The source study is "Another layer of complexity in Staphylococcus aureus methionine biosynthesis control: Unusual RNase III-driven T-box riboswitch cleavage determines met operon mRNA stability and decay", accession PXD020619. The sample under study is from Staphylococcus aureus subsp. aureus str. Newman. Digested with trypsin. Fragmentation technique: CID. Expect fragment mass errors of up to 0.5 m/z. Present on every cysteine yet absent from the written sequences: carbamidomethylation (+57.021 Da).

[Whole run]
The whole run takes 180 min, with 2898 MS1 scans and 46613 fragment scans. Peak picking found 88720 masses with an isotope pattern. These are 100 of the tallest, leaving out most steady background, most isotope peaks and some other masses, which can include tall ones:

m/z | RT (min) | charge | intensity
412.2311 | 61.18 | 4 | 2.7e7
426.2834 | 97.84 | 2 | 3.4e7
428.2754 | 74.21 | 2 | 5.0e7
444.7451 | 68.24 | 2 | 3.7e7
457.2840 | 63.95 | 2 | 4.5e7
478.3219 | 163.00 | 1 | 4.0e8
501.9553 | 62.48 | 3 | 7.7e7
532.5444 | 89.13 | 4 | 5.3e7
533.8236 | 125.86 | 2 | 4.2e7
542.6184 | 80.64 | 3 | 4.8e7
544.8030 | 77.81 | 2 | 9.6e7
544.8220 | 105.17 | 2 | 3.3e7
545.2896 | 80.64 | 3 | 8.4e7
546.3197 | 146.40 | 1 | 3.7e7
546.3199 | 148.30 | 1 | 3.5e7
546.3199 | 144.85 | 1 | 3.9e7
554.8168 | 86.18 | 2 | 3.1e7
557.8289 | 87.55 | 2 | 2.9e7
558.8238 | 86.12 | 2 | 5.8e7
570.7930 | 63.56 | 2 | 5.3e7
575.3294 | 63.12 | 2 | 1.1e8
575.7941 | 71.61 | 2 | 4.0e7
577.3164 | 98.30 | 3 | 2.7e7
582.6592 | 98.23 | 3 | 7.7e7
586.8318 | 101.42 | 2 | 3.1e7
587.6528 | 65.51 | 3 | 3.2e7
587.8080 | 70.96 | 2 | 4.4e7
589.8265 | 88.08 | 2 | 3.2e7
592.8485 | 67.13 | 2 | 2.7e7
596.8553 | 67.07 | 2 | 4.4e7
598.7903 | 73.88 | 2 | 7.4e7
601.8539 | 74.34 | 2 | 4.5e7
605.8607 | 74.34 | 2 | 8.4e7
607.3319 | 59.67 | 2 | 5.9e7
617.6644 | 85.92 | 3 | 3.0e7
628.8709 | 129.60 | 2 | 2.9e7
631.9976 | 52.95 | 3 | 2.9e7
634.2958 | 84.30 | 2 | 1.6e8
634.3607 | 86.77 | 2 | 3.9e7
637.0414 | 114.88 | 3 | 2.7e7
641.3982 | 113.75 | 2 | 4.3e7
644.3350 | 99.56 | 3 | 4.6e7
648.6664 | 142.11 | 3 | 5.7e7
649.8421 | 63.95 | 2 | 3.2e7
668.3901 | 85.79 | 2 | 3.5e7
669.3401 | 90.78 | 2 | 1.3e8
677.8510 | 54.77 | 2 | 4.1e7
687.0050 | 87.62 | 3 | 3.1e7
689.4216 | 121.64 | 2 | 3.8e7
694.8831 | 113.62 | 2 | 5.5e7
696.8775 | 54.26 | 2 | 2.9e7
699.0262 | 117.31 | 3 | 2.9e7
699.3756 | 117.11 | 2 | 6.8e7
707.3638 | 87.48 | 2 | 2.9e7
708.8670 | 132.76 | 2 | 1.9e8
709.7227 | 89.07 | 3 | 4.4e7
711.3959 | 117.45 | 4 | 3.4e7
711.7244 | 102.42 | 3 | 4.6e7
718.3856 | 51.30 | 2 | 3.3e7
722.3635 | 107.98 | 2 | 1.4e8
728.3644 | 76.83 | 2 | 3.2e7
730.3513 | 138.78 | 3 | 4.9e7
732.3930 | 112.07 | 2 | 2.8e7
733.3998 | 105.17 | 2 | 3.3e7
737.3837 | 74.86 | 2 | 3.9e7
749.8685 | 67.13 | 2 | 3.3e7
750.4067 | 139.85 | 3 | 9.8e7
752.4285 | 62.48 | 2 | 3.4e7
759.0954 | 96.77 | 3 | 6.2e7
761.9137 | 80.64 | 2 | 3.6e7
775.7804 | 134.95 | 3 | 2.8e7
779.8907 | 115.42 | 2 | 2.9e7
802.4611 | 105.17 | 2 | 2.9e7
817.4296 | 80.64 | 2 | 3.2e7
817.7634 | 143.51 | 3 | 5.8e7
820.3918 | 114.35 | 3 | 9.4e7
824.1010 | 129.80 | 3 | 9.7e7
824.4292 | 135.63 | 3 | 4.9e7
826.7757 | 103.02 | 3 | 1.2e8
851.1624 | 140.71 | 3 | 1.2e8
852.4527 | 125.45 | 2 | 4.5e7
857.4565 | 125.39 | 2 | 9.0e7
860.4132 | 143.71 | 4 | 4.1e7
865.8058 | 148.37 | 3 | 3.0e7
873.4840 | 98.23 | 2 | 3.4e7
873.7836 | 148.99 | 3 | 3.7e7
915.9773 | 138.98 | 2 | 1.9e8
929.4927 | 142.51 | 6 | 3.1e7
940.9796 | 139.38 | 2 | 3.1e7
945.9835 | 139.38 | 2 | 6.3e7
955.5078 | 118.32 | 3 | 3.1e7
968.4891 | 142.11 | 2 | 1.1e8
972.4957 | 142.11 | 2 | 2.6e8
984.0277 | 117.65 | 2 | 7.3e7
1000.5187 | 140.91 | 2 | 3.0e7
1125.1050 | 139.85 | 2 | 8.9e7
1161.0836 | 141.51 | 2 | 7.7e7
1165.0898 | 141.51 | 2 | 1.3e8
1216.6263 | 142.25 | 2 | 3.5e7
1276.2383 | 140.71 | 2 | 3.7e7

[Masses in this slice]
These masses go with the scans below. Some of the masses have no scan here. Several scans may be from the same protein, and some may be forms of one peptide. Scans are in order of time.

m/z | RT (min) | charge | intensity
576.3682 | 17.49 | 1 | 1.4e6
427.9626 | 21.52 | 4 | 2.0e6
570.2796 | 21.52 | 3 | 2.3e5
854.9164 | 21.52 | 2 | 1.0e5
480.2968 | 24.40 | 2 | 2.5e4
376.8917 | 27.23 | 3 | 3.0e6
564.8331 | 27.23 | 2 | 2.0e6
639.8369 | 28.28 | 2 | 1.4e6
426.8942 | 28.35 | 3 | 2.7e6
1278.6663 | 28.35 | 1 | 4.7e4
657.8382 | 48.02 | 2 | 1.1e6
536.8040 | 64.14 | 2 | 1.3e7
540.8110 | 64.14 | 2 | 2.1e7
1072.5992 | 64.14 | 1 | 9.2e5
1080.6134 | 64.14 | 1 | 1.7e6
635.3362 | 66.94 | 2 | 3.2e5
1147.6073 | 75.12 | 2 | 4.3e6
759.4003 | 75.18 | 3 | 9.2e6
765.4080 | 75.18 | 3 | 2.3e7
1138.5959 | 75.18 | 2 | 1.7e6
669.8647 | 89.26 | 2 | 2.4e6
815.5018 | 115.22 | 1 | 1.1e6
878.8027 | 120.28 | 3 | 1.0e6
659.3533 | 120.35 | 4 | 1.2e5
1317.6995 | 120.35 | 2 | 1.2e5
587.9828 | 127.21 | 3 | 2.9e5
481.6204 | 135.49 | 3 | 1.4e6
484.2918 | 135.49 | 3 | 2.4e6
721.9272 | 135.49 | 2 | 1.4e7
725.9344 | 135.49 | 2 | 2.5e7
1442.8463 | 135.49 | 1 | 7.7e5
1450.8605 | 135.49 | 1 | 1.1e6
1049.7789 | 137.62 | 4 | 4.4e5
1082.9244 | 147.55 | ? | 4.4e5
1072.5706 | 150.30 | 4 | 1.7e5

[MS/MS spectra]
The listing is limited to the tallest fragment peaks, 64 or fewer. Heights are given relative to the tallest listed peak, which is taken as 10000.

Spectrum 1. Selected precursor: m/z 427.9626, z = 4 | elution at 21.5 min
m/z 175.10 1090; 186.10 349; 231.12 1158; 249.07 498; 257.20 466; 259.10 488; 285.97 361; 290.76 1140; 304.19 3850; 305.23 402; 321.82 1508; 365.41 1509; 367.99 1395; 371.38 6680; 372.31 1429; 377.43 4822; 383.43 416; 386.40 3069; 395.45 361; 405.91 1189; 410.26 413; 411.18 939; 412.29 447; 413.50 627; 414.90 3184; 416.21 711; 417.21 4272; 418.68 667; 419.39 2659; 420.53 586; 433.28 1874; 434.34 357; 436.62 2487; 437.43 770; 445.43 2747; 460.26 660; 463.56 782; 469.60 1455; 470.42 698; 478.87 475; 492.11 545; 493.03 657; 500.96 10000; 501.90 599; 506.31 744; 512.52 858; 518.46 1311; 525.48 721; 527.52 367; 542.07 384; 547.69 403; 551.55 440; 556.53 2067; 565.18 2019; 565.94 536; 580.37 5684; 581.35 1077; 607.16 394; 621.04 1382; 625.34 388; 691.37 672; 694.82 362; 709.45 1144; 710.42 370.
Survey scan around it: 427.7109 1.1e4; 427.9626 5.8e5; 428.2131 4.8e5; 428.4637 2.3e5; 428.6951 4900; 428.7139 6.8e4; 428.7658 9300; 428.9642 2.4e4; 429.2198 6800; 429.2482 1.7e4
Rank 1: ARREEETKEFEER - 99%
From: Small ribosomal subunit protein uS5 (rpsE, P66578)
Fragment ions:
y1	175.10
y4^2+	290.76
y2	304.19
b5^2+	321.82
b9^3+ or b6-H2O^2+	377.43
b6^2+	386.40
y6^2+	419.39
y3	433.28
y3 isotope	434.34
b11^3+ or y7^2+	469.60
b8^2+	500.96
b12^3+	512.52
b9-H2O^2+	556.53
b9^2+	565.18
y4	580.37
y4 isotope	581.35
y5-H2O	691.37
y5	709.45
y5 isotope	710.42

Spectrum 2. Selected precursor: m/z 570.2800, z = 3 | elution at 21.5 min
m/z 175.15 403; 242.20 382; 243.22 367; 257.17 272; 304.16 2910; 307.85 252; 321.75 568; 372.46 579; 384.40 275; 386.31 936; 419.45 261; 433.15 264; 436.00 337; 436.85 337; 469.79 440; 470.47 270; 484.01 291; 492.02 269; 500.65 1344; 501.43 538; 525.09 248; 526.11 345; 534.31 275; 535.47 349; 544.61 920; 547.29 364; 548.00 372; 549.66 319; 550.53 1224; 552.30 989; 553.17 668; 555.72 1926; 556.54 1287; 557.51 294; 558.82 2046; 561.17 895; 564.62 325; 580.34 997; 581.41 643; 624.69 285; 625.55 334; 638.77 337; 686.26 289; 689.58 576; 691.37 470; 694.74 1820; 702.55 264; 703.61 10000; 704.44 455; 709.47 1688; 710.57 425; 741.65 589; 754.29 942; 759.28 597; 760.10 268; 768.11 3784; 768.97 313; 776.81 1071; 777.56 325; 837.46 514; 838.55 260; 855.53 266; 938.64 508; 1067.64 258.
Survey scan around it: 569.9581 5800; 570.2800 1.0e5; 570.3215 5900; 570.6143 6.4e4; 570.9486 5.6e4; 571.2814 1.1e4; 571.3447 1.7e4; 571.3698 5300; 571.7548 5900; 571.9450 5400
Same neutral mass as scan 1, in a different charge state and at about the same time. Recurring here: that scan's b6^2+, b8^2+, y1, y2, y3, y4, y5 and y6^2+.
Rank 1: ARREEETKEFEER - 99%
From: Small ribosomal subunit protein uS5 (rpsE, P66578)
Fragment ions:
y1	175.15
y2	304.16
b3	384.40
b6^2+	386.31
y6^2+	419.45
y3	433.15
y7^2+	469.79
b8^2+	500.65
y8^2+	534.31
y4	580.34
y5-H2O	691.37
b11-H2O^2+ or b11-NH3^2+	694.74
b11^2+	703.61
y5	709.47
y5 isotope	710.57
b12^2+	768.11
y6	837.46
y6 isotope	838.55
y7	938.64
y8	1067.64

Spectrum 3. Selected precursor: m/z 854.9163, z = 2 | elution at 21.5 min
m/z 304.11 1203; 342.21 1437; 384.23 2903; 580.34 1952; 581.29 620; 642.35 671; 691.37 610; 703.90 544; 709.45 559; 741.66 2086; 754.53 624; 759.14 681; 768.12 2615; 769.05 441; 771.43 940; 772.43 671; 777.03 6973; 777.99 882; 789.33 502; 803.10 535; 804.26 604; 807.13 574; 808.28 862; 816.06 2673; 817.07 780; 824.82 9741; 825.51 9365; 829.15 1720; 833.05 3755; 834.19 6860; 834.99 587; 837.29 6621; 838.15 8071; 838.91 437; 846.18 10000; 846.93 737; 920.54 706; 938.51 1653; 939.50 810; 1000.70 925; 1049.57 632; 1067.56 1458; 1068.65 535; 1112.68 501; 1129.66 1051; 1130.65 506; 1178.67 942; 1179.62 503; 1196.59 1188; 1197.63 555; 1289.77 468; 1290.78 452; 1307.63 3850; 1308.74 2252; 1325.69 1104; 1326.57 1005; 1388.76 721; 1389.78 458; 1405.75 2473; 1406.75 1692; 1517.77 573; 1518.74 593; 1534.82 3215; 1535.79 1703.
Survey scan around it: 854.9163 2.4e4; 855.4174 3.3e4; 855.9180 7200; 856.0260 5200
Same neutral mass as scan 2, in a different charge state and at about the same time. The peaks in common include that scan's b3, b12^2+, y2, y4, y5, y6, y7 and y8.
Rank 1: ARREEETKEFEER - 99%
From: Small ribosomal subunit protein uS5 (rpsE, P66578)
Fragment ions:
y2	304.11
b3	384.23
y4	580.34
y4 isotope	581.29
b5	642.35
y5-H2O	691.37
y5	709.45
y11^2+	741.66
b6-NH3	754.53
b12^2+	768.12
b6	771.43
y6	837.29
precursor-H2O^2+	846.18
y7-H2O	920.54
y7	938.51
y7 isotope	939.50
b8	1000.70
y8-H2O	1049.57
y8	1067.56
y8 isotope	1068.65
b9-NH3	1112.68
b9	1129.66
b9 isotope	1130.65
y9-H2O	1178.67
y9	1196.59
y9 isotope	1197.63
y10	1325.69
y10 isotope	1326.57
b11-NH3	1388.76
b11-NH3 isotope	1389.78
b11	1405.75
b11 isotope	1406.75
b12-NH3	1517.77
b12-NH3 isotope	1518.74
b12	1534.82
b12 isotope	1535.79

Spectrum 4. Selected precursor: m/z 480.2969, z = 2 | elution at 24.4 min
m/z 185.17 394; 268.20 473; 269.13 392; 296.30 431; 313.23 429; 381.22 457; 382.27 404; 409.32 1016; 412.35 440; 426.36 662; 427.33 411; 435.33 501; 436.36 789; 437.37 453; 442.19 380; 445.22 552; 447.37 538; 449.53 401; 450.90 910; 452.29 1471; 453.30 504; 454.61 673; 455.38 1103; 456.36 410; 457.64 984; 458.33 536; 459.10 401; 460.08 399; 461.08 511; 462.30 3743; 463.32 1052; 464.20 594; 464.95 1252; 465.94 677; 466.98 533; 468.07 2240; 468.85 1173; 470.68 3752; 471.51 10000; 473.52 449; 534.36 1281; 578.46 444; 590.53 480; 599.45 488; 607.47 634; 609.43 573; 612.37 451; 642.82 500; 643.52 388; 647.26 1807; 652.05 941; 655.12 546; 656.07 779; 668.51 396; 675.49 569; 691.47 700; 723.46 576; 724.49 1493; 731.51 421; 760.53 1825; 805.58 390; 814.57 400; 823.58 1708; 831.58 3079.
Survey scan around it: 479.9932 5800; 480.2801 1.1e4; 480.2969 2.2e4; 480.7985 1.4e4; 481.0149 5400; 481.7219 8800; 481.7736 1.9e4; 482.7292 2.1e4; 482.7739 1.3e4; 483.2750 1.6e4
Rank 1: K[Label:13C(6)15N(2)]VDNIINK[Label:13C(6)15N(2)] - 85%; or KAILSVSNK - 5%
The fragments do not clearly separate these candidates.
From: Pyrrolidone-carboxylate peptidase (pcp, A6QKH8)
Fragment ions (best match):
b4-H2O	447.37
precursor-H2O^2+	471.51
b5	578.46
y5	609.43
b6	691.47
y6	724.49
y7	823.58

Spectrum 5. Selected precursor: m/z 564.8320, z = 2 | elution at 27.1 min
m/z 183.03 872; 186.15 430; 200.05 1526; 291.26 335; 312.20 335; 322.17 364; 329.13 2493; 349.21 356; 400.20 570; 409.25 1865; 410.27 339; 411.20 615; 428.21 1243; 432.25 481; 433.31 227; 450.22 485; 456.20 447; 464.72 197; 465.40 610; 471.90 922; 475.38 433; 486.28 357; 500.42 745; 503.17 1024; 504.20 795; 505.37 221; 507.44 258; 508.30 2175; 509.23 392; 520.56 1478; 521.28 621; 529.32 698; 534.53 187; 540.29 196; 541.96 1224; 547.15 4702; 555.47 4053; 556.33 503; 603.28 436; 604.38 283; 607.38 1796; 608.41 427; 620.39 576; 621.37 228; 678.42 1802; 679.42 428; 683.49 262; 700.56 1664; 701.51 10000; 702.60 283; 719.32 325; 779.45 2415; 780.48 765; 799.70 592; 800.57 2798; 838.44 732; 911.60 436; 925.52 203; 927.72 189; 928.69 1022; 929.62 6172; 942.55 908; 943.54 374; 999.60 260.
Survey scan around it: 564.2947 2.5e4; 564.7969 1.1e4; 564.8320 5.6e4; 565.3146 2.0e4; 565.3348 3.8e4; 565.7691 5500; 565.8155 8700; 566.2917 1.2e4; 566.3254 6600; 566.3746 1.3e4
Rank 1: AQEVPEAIK[Label:13C(6)15N(2)]K[Label:13C(6)15N(2)] - 99%
From: Small ribosomal subunit protein uS5 (rpsE, P66578)
Fragment ions:
b2-NH3	183.03
b2	200.05
y2	291.26
b3-NH3	312.20
b3	329.13
a4	400.20
b4-NH3	411.20
b4	428.21
y8^2+	465.40
y4	475.38
b5-NH3	508.30
b5-NH3 isotope	509.23
y9-H2O^2+	520.56
y9^2+	529.32
precursor-H2O^2+	555.47
y6-H2O	683.49
y6	701.51
y6 isotope	702.60
y7	800.57
b8	838.44
y8-H2O	911.60
y8	929.62

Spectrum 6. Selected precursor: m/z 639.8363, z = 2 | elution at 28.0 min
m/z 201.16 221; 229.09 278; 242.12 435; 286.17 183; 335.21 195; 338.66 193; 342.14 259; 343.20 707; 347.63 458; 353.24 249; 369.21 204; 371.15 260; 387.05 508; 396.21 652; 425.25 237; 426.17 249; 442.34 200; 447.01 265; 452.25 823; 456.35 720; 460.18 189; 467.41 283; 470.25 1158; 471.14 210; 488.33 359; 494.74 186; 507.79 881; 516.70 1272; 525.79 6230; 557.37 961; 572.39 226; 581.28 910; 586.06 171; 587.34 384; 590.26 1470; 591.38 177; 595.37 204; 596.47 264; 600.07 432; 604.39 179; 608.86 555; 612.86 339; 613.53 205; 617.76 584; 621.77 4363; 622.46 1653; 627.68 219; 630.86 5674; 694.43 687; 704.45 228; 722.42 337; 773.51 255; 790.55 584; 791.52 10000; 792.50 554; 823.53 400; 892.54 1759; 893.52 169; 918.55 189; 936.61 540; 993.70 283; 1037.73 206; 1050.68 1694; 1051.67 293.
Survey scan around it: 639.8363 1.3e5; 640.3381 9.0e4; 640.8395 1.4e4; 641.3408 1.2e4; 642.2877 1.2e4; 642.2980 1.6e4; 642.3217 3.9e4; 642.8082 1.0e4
Rank 1: VEGTTPHTITGR[Label:13C(6)15N(4)] - 99%
From: Small ribosomal subunit protein uS5 (rpsE, P66578)
Fragment ions:
a2	201.16
b2	229.09
y2	242.12
b3	286.17
y3	343.20
b4-H2O	369.21
y4	456.35
b5-H2O	470.25
b5-H2O isotope	471.14
b5	488.33
y10^2+	525.79
y5	557.37
y11-H2O^2+	581.28
y11^2+	590.26
precursor-H2O^2+	630.86
b7-H2O	704.45
b7	722.42
y7-H2O	773.51
y7	791.52
y7 isotope	792.50
b8	823.53
y8	892.54
y8 isotope	893.52
b9-H2O	918.55
b9	936.61
y9	993.70
y10	1050.68
y10 isotope	1051.67

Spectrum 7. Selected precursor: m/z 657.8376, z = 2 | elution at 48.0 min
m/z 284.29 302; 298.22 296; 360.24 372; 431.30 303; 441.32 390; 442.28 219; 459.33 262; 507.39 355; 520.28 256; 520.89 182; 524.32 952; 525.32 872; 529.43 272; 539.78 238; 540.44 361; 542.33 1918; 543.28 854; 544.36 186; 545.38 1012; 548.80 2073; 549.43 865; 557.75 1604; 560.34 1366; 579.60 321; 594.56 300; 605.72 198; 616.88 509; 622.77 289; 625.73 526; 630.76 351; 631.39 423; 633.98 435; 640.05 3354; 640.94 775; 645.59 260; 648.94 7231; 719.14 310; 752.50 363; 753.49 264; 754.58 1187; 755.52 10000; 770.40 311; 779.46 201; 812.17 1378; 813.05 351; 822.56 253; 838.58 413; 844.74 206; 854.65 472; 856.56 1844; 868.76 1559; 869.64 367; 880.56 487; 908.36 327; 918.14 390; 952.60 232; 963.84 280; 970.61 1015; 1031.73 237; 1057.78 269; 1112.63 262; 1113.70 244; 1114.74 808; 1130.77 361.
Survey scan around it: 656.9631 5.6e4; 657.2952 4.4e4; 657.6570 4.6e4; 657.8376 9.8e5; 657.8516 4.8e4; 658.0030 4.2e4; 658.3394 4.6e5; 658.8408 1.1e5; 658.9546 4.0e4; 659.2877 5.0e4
Rank 1: SLGSNTPINM[Oxidation]VR[Label:13C(6)15N(4)] - 99%
From: Small ribosomal subunit protein uS5 (rpsE, P66578)
Fragment ions:
y2	284.29
b5-H2O	441.32
b5	459.33
y9^2+	529.43
b6-H2O	542.33
b6-H2O isotope	543.28
y4	545.38
y10^2+	557.75
b6	560.34
precursor-H2O^2+	648.94
b8-H2O	752.50
y6	755.52
b8	770.40
y7-H2O	838.58
y7	856.56
y8-H2O	952.60
y8	970.61
b11-H2O	1112.63
y10	1114.74
b11	1130.77

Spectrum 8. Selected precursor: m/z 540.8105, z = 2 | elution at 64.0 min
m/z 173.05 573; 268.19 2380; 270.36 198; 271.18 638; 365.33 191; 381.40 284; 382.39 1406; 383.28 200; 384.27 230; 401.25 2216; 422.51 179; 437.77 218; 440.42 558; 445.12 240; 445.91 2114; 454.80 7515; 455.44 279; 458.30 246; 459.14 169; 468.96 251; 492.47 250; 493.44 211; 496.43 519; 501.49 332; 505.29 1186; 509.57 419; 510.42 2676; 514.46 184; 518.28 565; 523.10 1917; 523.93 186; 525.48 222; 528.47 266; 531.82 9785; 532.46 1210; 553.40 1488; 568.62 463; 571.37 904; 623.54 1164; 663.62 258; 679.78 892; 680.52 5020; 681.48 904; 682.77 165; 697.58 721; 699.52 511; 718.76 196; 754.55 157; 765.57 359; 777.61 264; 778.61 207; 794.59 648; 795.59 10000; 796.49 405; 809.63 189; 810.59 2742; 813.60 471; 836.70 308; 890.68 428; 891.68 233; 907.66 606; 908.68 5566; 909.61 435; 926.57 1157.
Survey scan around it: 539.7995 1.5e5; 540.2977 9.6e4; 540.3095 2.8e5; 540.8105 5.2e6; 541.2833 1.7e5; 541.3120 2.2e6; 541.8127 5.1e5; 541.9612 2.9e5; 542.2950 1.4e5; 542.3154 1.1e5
Rank 1: ATIDGLQNLK[Label:13C(6)15N(2)] - 99%
From: Small ribosomal subunit protein uS5 (rpsE, P66578)
Fragment ions:
b2	173.05
b3-H2O or y2	268.19
y3	382.39
b4	401.25
b5-H2O	440.42
y8-H2O^2+	445.91
y8^2+	454.80
b5	458.30
y4-H2O	492.47
y9^2+	505.29
y4	510.42
precursor-H2O^2+	531.82
b6-H2O	553.40
b6	571.37
y5	623.54
y6	680.52
b7	699.52
y7-H2O	777.61
y7	795.59
b8	813.60
y8-H2O	890.68
y8	908.68
b9	926.57

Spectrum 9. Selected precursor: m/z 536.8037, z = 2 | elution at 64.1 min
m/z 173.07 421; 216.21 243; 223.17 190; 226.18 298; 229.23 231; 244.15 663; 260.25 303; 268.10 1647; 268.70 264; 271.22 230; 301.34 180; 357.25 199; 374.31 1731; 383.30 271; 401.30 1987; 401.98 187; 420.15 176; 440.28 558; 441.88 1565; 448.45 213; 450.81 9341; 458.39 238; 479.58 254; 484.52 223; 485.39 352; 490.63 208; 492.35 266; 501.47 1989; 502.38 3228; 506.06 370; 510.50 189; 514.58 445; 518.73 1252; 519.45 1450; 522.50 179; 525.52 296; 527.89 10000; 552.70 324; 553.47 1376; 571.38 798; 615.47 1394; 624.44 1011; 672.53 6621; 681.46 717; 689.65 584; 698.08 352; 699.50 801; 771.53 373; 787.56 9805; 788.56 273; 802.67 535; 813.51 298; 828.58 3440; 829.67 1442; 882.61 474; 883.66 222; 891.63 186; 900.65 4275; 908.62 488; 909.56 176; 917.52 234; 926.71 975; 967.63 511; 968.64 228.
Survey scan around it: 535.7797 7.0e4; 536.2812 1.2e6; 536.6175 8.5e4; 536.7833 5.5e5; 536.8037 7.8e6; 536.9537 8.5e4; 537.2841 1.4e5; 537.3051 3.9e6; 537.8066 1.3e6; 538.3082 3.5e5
Against scan 8, this peptide measures about 8.01 Da lighter. Recurring here: that scan's b2, b4, b5, b6, b7, b8 and b9. Moved by the same mass: that scan's y3 to 374.31, y4 to 502.38, y5 to 615.47, y6 to 672.53, y7 to 787.56.
Rank 1: ATIDGLQNLK - 99%
From: Small ribosomal subunit protein uS5 (rpsE, P66578)
Fragment ions:
b2	173.07
y2	260.25
y3	374.31
b4-H2O	383.30
b4	401.30
b5-H2O	440.28
y8-H2O^2+	441.88
y8^2+	450.81
b5	458.39
y4-NH3	485.39
y9^2+	501.47
y4	502.38
precursor-H2O^2+	527.89
b6-H2O	553.47
b6	571.38
y5	615.47
y6	672.53
b7-H2O	681.46
b7	699.50
y7	787.56
y7 isotope	788.56
b8	813.51
y8-H2O	882.61
y8	900.65
b9-H2O	908.62
b9	926.71

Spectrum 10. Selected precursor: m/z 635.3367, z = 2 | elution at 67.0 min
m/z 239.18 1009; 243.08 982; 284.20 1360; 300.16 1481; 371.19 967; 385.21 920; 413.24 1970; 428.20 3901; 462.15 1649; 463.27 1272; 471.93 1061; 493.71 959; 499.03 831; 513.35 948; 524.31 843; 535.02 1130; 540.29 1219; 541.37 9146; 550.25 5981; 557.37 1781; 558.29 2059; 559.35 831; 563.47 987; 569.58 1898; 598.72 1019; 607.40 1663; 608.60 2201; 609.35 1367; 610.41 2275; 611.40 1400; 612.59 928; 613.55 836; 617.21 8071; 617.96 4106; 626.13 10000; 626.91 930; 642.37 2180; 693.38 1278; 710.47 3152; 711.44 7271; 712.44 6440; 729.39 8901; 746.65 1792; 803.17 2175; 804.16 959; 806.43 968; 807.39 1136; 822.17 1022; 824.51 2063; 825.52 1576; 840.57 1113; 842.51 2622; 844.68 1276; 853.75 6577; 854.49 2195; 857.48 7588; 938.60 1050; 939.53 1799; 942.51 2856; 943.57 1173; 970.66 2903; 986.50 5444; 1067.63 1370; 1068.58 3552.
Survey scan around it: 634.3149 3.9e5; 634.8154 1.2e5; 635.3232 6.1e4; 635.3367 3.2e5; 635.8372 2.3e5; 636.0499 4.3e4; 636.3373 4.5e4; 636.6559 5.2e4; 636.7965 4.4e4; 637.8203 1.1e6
Rank 1: GLLEQSTLQDR[Label:13C(6)15N(4)] - 99%
From: Uncharacterized protein (NWMN_1606, A0A0H3KH13)
Fragment ions:
b3	284.20
y2	300.16
a4	385.21
b4	413.24
y3	428.20
a5	513.35
b5-NH3 or y4-NH3	524.31
y4 or b5	541.37
y9^2+	550.25
b6-H2O	610.41
precursor-H2O^2+	626.13
y5	642.37
b7-H2O	711.44
y6	729.39
b8-H2O	824.51
b8	842.51
y7	857.48
b9	970.66
y8	986.50
b10-H2O	1067.63
b10-NH3	1068.58

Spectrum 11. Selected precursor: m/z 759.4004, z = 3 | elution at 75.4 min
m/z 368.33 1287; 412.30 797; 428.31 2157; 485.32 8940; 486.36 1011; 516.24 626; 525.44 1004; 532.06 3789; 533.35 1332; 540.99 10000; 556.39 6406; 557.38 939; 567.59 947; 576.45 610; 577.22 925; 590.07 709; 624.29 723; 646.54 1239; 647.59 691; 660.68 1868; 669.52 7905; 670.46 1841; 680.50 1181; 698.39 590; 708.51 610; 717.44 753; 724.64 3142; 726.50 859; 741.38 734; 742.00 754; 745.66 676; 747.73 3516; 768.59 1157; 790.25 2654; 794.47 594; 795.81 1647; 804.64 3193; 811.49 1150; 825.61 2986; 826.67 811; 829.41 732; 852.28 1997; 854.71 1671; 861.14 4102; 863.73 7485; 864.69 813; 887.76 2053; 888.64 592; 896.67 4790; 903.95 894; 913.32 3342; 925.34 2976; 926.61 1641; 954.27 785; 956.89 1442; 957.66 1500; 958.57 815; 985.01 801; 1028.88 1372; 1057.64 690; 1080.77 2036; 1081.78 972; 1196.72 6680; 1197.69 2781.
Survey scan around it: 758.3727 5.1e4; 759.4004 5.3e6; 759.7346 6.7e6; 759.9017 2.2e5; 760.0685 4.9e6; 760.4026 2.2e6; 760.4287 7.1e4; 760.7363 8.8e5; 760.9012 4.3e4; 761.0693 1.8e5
Rank 1: YGSGSVFMKPAAPGTGVIAGGPVR - 99%
From: Small ribosomal subunit protein uS5 (rpsE, P66578)
Fragment ions:
y4	428.31
y5	485.32
y5 isotope	486.36
y12-H2O^2+	532.06
b6-H2O	533.35
y12^2+	540.99
y6	556.39
y6 isotope	557.38
y13-H2O^2+	567.59
y13^2+	576.45
b12-H2O^2+	590.07
y15^2+	660.68
y7	669.52
b7	698.39
b15-H2O^2+	717.44
y16^2+	724.64
b15^2+	726.50
y8	768.59
y17^2+	790.25
b17^2+	804.64
b8-H2O	811.49
y9	825.61
y9 isotope	826.67
b8	829.41
b18-H2O^2+	852.28
y18-H2O^2+	854.71
b18^2+	861.14
y18^2+	863.73
b19-H2O^2+	887.76
b19^2+	896.67
y19^2+	913.32
b20^2+	925.34
y10	926.61
y20^2+	956.89
b9	957.66
b9 isotope	958.57
y21^2+	985.01
y22^2+	1028.88
y12	1080.77
y12 isotope	1081.78
b12	1196.72
b12 isotope	1197.69

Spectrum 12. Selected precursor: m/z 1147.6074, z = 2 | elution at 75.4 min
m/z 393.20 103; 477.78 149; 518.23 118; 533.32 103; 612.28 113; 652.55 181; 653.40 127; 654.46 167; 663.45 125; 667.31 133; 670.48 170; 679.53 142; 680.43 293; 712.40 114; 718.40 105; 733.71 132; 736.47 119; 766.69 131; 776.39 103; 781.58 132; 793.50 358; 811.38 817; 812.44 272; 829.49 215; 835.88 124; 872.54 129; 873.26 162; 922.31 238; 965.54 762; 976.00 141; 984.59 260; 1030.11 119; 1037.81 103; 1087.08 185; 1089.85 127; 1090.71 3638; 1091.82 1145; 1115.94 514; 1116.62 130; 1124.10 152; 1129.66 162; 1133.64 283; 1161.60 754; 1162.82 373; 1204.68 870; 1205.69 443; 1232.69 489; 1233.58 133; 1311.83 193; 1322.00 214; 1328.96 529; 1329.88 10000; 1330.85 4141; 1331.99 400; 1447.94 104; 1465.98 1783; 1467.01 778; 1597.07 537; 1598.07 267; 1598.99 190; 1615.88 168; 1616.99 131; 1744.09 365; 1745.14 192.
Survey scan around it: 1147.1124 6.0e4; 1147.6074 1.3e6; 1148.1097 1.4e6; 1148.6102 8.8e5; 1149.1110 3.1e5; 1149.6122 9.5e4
Rank 1: YGSGSVFMK[Label:13C(6)15N(2)]PAAPGTGVIAGGPVR[Label:13C(6)15N(4)] - 90%
From: Small ribosomal subunit protein uS5 (rpsE, P66578)
Fragment ions:
y7	679.53
b7-H2O	680.43
b8-H2O	811.38
b8	829.49
y19^2+	922.31
b9	965.54
y12	1090.71
y12 isotope	1091.82
b11	1133.64
y13	1161.60
b12	1204.68
b12 isotope	1205.69
y14	1232.69
y14 isotope	1233.58
y15	1329.88
y15 isotope	1330.85
y16	1465.98
y16 isotope	1467.01
y17	1597.07
y17 isotope	1598.07
b17	1615.88
b17 isotope	1616.99
y18	1744.09
y18 isotope	1745.14

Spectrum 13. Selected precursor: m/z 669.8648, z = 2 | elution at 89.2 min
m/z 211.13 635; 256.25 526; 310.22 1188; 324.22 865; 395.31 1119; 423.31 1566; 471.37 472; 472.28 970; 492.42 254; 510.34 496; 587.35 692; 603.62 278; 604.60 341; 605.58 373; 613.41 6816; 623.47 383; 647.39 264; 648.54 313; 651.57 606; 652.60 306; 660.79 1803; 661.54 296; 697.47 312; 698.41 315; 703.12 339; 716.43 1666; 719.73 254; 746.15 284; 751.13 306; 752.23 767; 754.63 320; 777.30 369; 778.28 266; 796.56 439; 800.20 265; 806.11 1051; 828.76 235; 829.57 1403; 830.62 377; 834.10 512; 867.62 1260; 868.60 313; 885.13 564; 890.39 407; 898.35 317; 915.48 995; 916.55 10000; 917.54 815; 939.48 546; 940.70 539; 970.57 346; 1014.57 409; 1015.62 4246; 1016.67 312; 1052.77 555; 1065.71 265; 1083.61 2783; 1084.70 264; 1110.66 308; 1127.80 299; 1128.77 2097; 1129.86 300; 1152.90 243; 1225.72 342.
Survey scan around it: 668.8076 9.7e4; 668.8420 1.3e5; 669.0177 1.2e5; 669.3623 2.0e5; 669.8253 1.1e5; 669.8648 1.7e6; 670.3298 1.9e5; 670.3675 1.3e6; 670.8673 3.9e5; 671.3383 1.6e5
Rank 1: LPLVSLEDTDTK[Label:13C(6)15N(2)] - 99%
From: 4-hydroxy-tetrahydrodipicolinate synthase (dapA, A6QGU6)
Fragment ions:
b2	211.13
y2	256.25
b3	324.22
a4	395.31
b4	423.31
y4	472.28
b5-H2O	492.42
b5	510.34
y5	587.35
b6-H2O	605.58
y11^2+	613.41
b6	623.47
precursor-H2O^2+	660.79
y6-H2O	698.41
y6	716.43
y7	829.57
y7 isotope	830.62
b8	867.62
b8 isotope	868.60
y8	916.55
y8 isotope	917.54
y9	1015.62
y9 isotope	1016.67
b10-H2O	1065.71
b10	1083.61
b10 isotope	1084.70
y10-H2O	1110.66
y10	1128.77
y10 isotope	1129.86
y11	1225.72

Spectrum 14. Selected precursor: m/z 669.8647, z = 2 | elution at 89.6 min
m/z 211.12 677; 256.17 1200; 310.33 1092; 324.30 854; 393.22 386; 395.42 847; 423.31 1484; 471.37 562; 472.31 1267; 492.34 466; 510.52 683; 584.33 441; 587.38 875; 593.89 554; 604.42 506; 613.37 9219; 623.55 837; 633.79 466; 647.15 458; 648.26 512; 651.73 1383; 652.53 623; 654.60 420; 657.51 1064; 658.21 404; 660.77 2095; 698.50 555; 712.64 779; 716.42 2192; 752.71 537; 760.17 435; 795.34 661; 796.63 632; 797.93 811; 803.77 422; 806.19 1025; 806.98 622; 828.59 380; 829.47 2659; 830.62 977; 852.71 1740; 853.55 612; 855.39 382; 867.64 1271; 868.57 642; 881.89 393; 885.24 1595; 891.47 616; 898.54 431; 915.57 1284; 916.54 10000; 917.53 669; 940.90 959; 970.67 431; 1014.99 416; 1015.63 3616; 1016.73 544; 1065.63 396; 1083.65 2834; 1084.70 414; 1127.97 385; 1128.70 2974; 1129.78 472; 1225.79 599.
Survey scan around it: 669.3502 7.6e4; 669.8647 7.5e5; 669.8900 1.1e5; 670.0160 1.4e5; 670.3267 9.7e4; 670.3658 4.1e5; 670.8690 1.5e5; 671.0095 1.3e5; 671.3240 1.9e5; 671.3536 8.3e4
The same precursor as scan 13 and at about the same time. Recurring here: that scan's y5, y6, y7, y8, y9, y10, y11 and y11^2+.
Rank 1: LPLVSLEDTDTK[Label:13C(6)15N(2)] - 99%
From: 4-hydroxy-tetrahydrodipicolinate synthase (dapA, A6QGU6)
Fragment ions:
b2	211.12
y2	256.17
b3	324.30
a4	395.42
b4	423.31
y4	472.31
b5-H2O	492.34
b5	510.52
y5	587.38
y11^2+	613.37
b6	623.55
precursor-H2O^2+	660.77
y6-H2O	698.50
y6	716.42
y7	829.47
y7 isotope	830.62
b8	867.64
b8 isotope	868.57
y8-H2O	898.54
y8	916.54
y8 isotope	917.53
y9	1015.63
y9 isotope	1016.73
b10-H2O	1065.63
b10	1083.65
b10 isotope	1084.70
y10	1128.70
y10 isotope	1129.78
y11	1225.79

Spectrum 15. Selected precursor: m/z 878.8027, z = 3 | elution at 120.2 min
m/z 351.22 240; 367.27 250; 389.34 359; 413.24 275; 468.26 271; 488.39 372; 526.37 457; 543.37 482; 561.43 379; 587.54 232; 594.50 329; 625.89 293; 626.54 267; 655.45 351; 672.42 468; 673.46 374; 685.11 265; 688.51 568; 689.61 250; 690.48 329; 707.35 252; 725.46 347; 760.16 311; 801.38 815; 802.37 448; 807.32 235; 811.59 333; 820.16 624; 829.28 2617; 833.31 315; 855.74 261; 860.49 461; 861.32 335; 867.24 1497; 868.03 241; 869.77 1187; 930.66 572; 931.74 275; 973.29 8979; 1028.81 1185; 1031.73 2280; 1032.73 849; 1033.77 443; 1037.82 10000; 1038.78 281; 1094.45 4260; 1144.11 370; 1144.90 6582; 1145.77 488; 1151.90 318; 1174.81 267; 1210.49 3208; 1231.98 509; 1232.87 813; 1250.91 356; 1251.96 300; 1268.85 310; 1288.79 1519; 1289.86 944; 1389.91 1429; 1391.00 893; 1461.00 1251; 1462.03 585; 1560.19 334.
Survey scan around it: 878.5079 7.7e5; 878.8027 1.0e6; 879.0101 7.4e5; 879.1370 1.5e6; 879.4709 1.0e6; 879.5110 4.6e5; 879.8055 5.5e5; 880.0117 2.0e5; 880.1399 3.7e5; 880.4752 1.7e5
Rank 1: TNMTIEPETVEILSQHPYIVALK[Label:13C(6)15N(2)] - 90%
From: 4-hydroxy-tetrahydrodipicolinate synthase (dapA, A6QGU6)
Fragment ions:
b5	561.43
b6	690.48
y13^2+	760.16
y7	811.59
y8-H2O	930.66
y8-H2O isotope	931.74
y17^2+	973.29
y18-H2O^2+	1028.81
y18^2+	1037.82
y19^2+	1094.45
y20^2+	1144.90
y21^2+	1210.49
y12	1389.91
y12 isotope	1391.00

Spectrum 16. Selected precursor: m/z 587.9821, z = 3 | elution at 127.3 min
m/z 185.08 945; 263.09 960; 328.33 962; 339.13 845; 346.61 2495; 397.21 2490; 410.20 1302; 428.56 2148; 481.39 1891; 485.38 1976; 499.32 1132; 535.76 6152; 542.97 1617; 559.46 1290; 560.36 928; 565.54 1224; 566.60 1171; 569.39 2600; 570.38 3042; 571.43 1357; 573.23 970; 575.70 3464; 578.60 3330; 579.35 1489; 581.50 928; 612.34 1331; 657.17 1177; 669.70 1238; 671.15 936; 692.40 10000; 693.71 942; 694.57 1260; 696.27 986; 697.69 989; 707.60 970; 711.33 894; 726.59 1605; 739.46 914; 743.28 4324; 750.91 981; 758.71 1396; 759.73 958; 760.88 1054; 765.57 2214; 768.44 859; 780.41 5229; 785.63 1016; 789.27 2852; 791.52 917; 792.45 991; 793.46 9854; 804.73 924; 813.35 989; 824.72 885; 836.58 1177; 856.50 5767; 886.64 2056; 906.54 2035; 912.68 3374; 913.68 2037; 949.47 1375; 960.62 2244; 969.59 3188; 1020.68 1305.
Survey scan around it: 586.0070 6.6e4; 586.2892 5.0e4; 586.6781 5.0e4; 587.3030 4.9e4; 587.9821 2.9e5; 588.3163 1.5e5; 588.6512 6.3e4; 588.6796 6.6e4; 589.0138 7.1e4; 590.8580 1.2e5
Rank 1: ALGADAIMLITPYYNK[Label:13C(6)15N(2)] - 99%
From: 4-hydroxy-tetrahydrodipicolinate synthase (dapA, A6QGU6)
Fragment ions:
b2	185.08
y6^2+	397.21
b5-H2O	410.20
b10^2+	485.38
b6	499.32
b11^2+	535.76
y9^2+ or b12-H2O^2+	575.70
b7	612.34
y5	692.40
b8	743.28
y13^2+	760.88
y6	793.46
b15^2+	804.73
b9	856.50
y7	906.54
b10	969.59

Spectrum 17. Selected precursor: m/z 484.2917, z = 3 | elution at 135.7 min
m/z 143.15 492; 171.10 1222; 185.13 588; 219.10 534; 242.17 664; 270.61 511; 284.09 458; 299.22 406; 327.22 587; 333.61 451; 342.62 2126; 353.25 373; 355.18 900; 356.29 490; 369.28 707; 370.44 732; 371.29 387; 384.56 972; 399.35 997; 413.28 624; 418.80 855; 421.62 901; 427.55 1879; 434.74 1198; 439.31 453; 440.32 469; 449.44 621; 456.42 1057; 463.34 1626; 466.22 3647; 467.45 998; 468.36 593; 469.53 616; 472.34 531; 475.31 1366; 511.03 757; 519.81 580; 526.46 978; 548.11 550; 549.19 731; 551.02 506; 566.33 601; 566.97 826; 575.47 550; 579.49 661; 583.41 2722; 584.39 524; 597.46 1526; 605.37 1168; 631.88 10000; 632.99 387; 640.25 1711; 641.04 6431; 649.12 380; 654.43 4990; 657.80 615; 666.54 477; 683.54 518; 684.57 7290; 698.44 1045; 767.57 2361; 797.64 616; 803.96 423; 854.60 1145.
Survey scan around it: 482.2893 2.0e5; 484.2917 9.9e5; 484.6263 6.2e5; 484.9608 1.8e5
Rank 1: AVLELAGITDILSK[Label:13C(6)15N(2)] - 99%
From: Small ribosomal subunit protein uS5 (rpsE, P66578)
Fragment ions:
b2	171.10
y2	242.17
y3	355.18
b8^2+	384.56
y7^2+	399.35
b4	413.28
y8-H2O^2+	418.80
b9^2+	434.74
y9^2+	463.34
y10^2+	519.81
b5	526.46
b6-H2O	579.49
y5	583.41
b6	597.46
b12^2+	605.37
y12^2+	641.04
b7	654.43
y6-H2O	666.54
y6	684.57
b8	767.57
y7	797.64
y8	854.60

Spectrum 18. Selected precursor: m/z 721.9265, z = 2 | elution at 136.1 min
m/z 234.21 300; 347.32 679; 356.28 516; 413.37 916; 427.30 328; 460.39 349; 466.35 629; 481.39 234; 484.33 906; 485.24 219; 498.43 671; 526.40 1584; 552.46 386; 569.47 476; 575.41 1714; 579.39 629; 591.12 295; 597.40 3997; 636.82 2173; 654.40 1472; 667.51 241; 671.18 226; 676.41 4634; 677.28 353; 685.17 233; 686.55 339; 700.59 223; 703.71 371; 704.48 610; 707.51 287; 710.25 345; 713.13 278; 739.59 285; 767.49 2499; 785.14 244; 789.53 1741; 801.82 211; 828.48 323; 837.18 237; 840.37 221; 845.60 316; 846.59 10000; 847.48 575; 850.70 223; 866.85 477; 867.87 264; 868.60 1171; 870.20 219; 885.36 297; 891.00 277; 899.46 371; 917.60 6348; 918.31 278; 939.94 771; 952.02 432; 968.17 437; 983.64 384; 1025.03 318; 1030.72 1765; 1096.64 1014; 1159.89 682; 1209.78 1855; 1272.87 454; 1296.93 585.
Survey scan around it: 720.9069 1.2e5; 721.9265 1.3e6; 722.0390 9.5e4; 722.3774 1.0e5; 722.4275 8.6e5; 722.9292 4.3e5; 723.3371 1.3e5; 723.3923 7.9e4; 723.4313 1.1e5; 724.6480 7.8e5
Compared with scan 17, the neutral mass is about 8.01 Da lighter. The peaks in common include that scan's b4, b5, b6, b7 and b8. Shifted by that mass: scan 17's y2 to 234.21, y3 to 347.32, y5 to 575.41, y6 to 676.41, y7 to 789.53.
Rank 1: AVLELAGITDILSK - 99%
From: Small ribosomal subunit protein uS5 (rpsE, P66578)
Fragment ions:
y2	234.21
y3	347.32
b4	413.37
y4	460.39
a5	498.43
b5	526.40
a6	569.47
y5	575.41
b6-H2O	579.39
b6	597.40
y12^2+	636.82
b7	654.40
y6	676.41
y6 isotope	677.28
y13^2+	686.55
precursor-H2O^2+	713.13
b8	767.49
y7	789.53
y8-H2O	828.48
y8	846.59
y8 isotope	847.48
b9-H2O	850.70
b9	868.60
y9	917.60
b10	983.64
y10	1030.72
b11	1096.64
b12	1209.78
y12	1272.87
b13	1296.93

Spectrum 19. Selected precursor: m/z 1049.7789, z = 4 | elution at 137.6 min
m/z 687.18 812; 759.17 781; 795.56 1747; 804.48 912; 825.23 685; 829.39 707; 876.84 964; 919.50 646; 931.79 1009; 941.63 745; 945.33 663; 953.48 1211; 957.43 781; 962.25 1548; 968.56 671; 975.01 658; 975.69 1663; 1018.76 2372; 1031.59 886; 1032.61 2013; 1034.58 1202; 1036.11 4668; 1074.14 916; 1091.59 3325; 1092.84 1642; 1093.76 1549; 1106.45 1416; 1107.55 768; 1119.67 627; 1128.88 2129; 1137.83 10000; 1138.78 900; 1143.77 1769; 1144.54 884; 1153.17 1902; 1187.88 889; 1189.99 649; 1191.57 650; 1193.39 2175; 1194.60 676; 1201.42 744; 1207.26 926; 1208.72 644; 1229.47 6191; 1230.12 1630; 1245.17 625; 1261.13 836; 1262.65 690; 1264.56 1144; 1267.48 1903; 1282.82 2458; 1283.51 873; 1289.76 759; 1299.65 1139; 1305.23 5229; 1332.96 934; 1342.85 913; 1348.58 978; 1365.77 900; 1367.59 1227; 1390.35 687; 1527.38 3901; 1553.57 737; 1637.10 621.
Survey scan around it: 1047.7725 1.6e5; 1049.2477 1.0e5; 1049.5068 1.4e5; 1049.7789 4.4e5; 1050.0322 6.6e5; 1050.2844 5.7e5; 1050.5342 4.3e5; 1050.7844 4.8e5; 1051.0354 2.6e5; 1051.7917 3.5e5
Rank 1: VAINIDDAR[Label:13C(6)15N(4)]IPDNDDFQPIDQAIHLDGAPAYFSNLPVK[Label:13C(6)15N(2)] - 90%
From: Pyrrolidone-carboxylate peptidase (pcp, A6QKH8)
Fragment ions:
y21^3+	759.17
y7-NH3 or b8-NH3	795.56
b17^2+	962.25
y8	975.69
b28^3+	1018.76
y19^2+	1032.61
y28^3+	1036.11
b10	1091.59
y21^2+	1137.83
y10	1143.77
b33^3+	1207.26
y33^3+	1229.47
y35^3+	1305.23
y24^2+	1332.96
y25^2+	1390.35
b28^2+	1527.38
y28^2+	1553.57
y15	1637.10

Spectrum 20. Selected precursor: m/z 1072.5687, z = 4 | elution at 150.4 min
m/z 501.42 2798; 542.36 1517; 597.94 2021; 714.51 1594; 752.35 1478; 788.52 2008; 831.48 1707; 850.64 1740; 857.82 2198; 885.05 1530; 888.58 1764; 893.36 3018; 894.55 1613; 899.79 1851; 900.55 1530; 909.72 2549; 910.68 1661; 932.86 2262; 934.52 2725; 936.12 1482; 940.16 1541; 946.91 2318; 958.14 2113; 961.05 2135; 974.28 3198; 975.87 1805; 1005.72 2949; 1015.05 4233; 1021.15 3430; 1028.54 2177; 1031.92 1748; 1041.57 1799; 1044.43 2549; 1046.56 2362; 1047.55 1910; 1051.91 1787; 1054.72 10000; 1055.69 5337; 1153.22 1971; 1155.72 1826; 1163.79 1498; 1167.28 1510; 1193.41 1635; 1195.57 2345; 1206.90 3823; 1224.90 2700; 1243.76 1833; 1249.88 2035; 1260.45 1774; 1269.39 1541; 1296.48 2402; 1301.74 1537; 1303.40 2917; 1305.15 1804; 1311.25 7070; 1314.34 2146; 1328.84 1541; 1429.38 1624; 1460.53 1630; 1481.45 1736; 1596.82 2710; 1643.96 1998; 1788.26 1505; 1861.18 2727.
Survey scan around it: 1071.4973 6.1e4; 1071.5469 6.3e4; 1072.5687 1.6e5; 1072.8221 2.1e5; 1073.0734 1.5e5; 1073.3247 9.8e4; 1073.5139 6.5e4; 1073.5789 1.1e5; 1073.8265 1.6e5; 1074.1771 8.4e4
Rank 1: no peptide assigned

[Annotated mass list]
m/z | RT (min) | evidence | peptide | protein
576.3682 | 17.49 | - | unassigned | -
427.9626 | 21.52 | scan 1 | ARREEETKEFEER | rpsE
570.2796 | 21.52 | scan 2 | ARREEETKEFEER | rpsE
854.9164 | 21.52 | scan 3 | ARREEETKEFEER | rpsE
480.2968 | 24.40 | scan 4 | K[Label:13C(6)15N(2)]VDNIINK[Label:13C(6)15N(2)] | pcp
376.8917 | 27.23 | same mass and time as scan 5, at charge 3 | AQEVPEAIK[Label:13C(6)15N(2)]K[Label:13C(6)15N(2)] | rpsE
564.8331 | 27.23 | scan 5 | AQEVPEAIK[Label:13C(6)15N(2)]K[Label:13C(6)15N(2)] | rpsE
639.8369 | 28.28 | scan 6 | VEGTTPHTITGR[Label:13C(6)15N(4)] | rpsE
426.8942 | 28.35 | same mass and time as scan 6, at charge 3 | VEGTTPHTITGR[Label:13C(6)15N(4)] | rpsE
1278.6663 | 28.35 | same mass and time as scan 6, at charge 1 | VEGTTPHTITGR[Label:13C(6)15N(4)] | rpsE
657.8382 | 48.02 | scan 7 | SLGSNTPINM[Oxidation]VR[Label:13C(6)15N(4)] | rpsE
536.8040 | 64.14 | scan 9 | ATIDGLQNLK | rpsE
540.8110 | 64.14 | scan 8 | ATIDGLQNLK[Label:13C(6)15N(2)] | rpsE
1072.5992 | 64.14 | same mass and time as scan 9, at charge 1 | ATIDGLQNLK | rpsE
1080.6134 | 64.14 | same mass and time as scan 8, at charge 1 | ATIDGLQNLK[Label:13C(6)15N(2)] | rpsE
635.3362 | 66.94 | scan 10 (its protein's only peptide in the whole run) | GLLEQSTLQDR[Label:13C(6)15N(4)] | Uncharacterized protein (A0A0H3KH13) (rests on one peptide)
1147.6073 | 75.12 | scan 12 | YGSGSVFMK[Label:13C(6)15N(2)]PAAPGTGVIAGGPVR[Label:13C(6)15N(4)] | rpsE
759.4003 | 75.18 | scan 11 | YGSGSVFMKPAAPGTGVIAGGPVR | rpsE
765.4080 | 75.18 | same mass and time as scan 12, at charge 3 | YGSGSVFMK[Label:13C(6)15N(2)]PAAPGTGVIAGGPVR[Label:13C(6)15N(4)] | rpsE
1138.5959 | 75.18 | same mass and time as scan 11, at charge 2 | YGSGSVFMKPAAPGTGVIAGGPVR | rpsE
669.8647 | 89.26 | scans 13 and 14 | LPLVSLEDTDTK[Label:13C(6)15N(2)] | dapA
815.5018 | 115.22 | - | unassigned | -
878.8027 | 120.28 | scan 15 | TNMTIEPETVEILSQHPYIVALK[Label:13C(6)15N(2)] | dapA
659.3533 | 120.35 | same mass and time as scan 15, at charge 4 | TNMTIEPETVEILSQHPYIVALK[Label:13C(6)15N(2)] | dapA
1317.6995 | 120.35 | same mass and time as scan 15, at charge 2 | TNMTIEPETVEILSQHPYIVALK[Label:13C(6)15N(2)] | dapA
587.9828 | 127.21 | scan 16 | ALGADAIMLITPYYNK[Label:13C(6)15N(2)] | dapA
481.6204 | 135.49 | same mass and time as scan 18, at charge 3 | AVLELAGITDILSK | rpsE
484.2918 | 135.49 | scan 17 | AVLELAGITDILSK[Label:13C(6)15N(2)] | rpsE
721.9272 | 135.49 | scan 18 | AVLELAGITDILSK | rpsE
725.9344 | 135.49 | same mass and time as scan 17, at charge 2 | AVLELAGITDILSK[Label:13C(6)15N(2)] | rpsE
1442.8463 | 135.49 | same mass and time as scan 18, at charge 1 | AVLELAGITDILSK | rpsE
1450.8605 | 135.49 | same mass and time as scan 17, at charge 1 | AVLELAGITDILSK[Label:13C(6)15N(2)] | rpsE
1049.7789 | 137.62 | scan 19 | VAINIDDAR[Label:13C(6)15N(4)]IPDNDDFQPIDQAIHLDGAPAYFSNLPVK[Label:13C(6)15N(2)] | pcp
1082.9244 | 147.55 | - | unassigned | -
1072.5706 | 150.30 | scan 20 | unassigned | -

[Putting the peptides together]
- Scans 1, 2, 3, 5, 6, 7, 8, 9, 11, 12, 17 and 18: 7 peptides of Small ribosomal subunit protein uS5 (rpsE, P66578). These scans cover residues 2-14, 53-62 and 77-148 of its 166 residues.
- Scans 4 and 19: 2 peptides of Pyrrolidone-carboxylate peptidase (pcp, A6QKH8). These scans cover residues 46-53 and 80-117 of its 212 residues.
- Scans 13, 14, 15 and 16: 3 peptides of 4-hydroxy-tetrahydrodipicolinate synthase (dapA, A6QGU6). These scans cover residues 96-111, 141-163 and 269-280 of its 295 residues.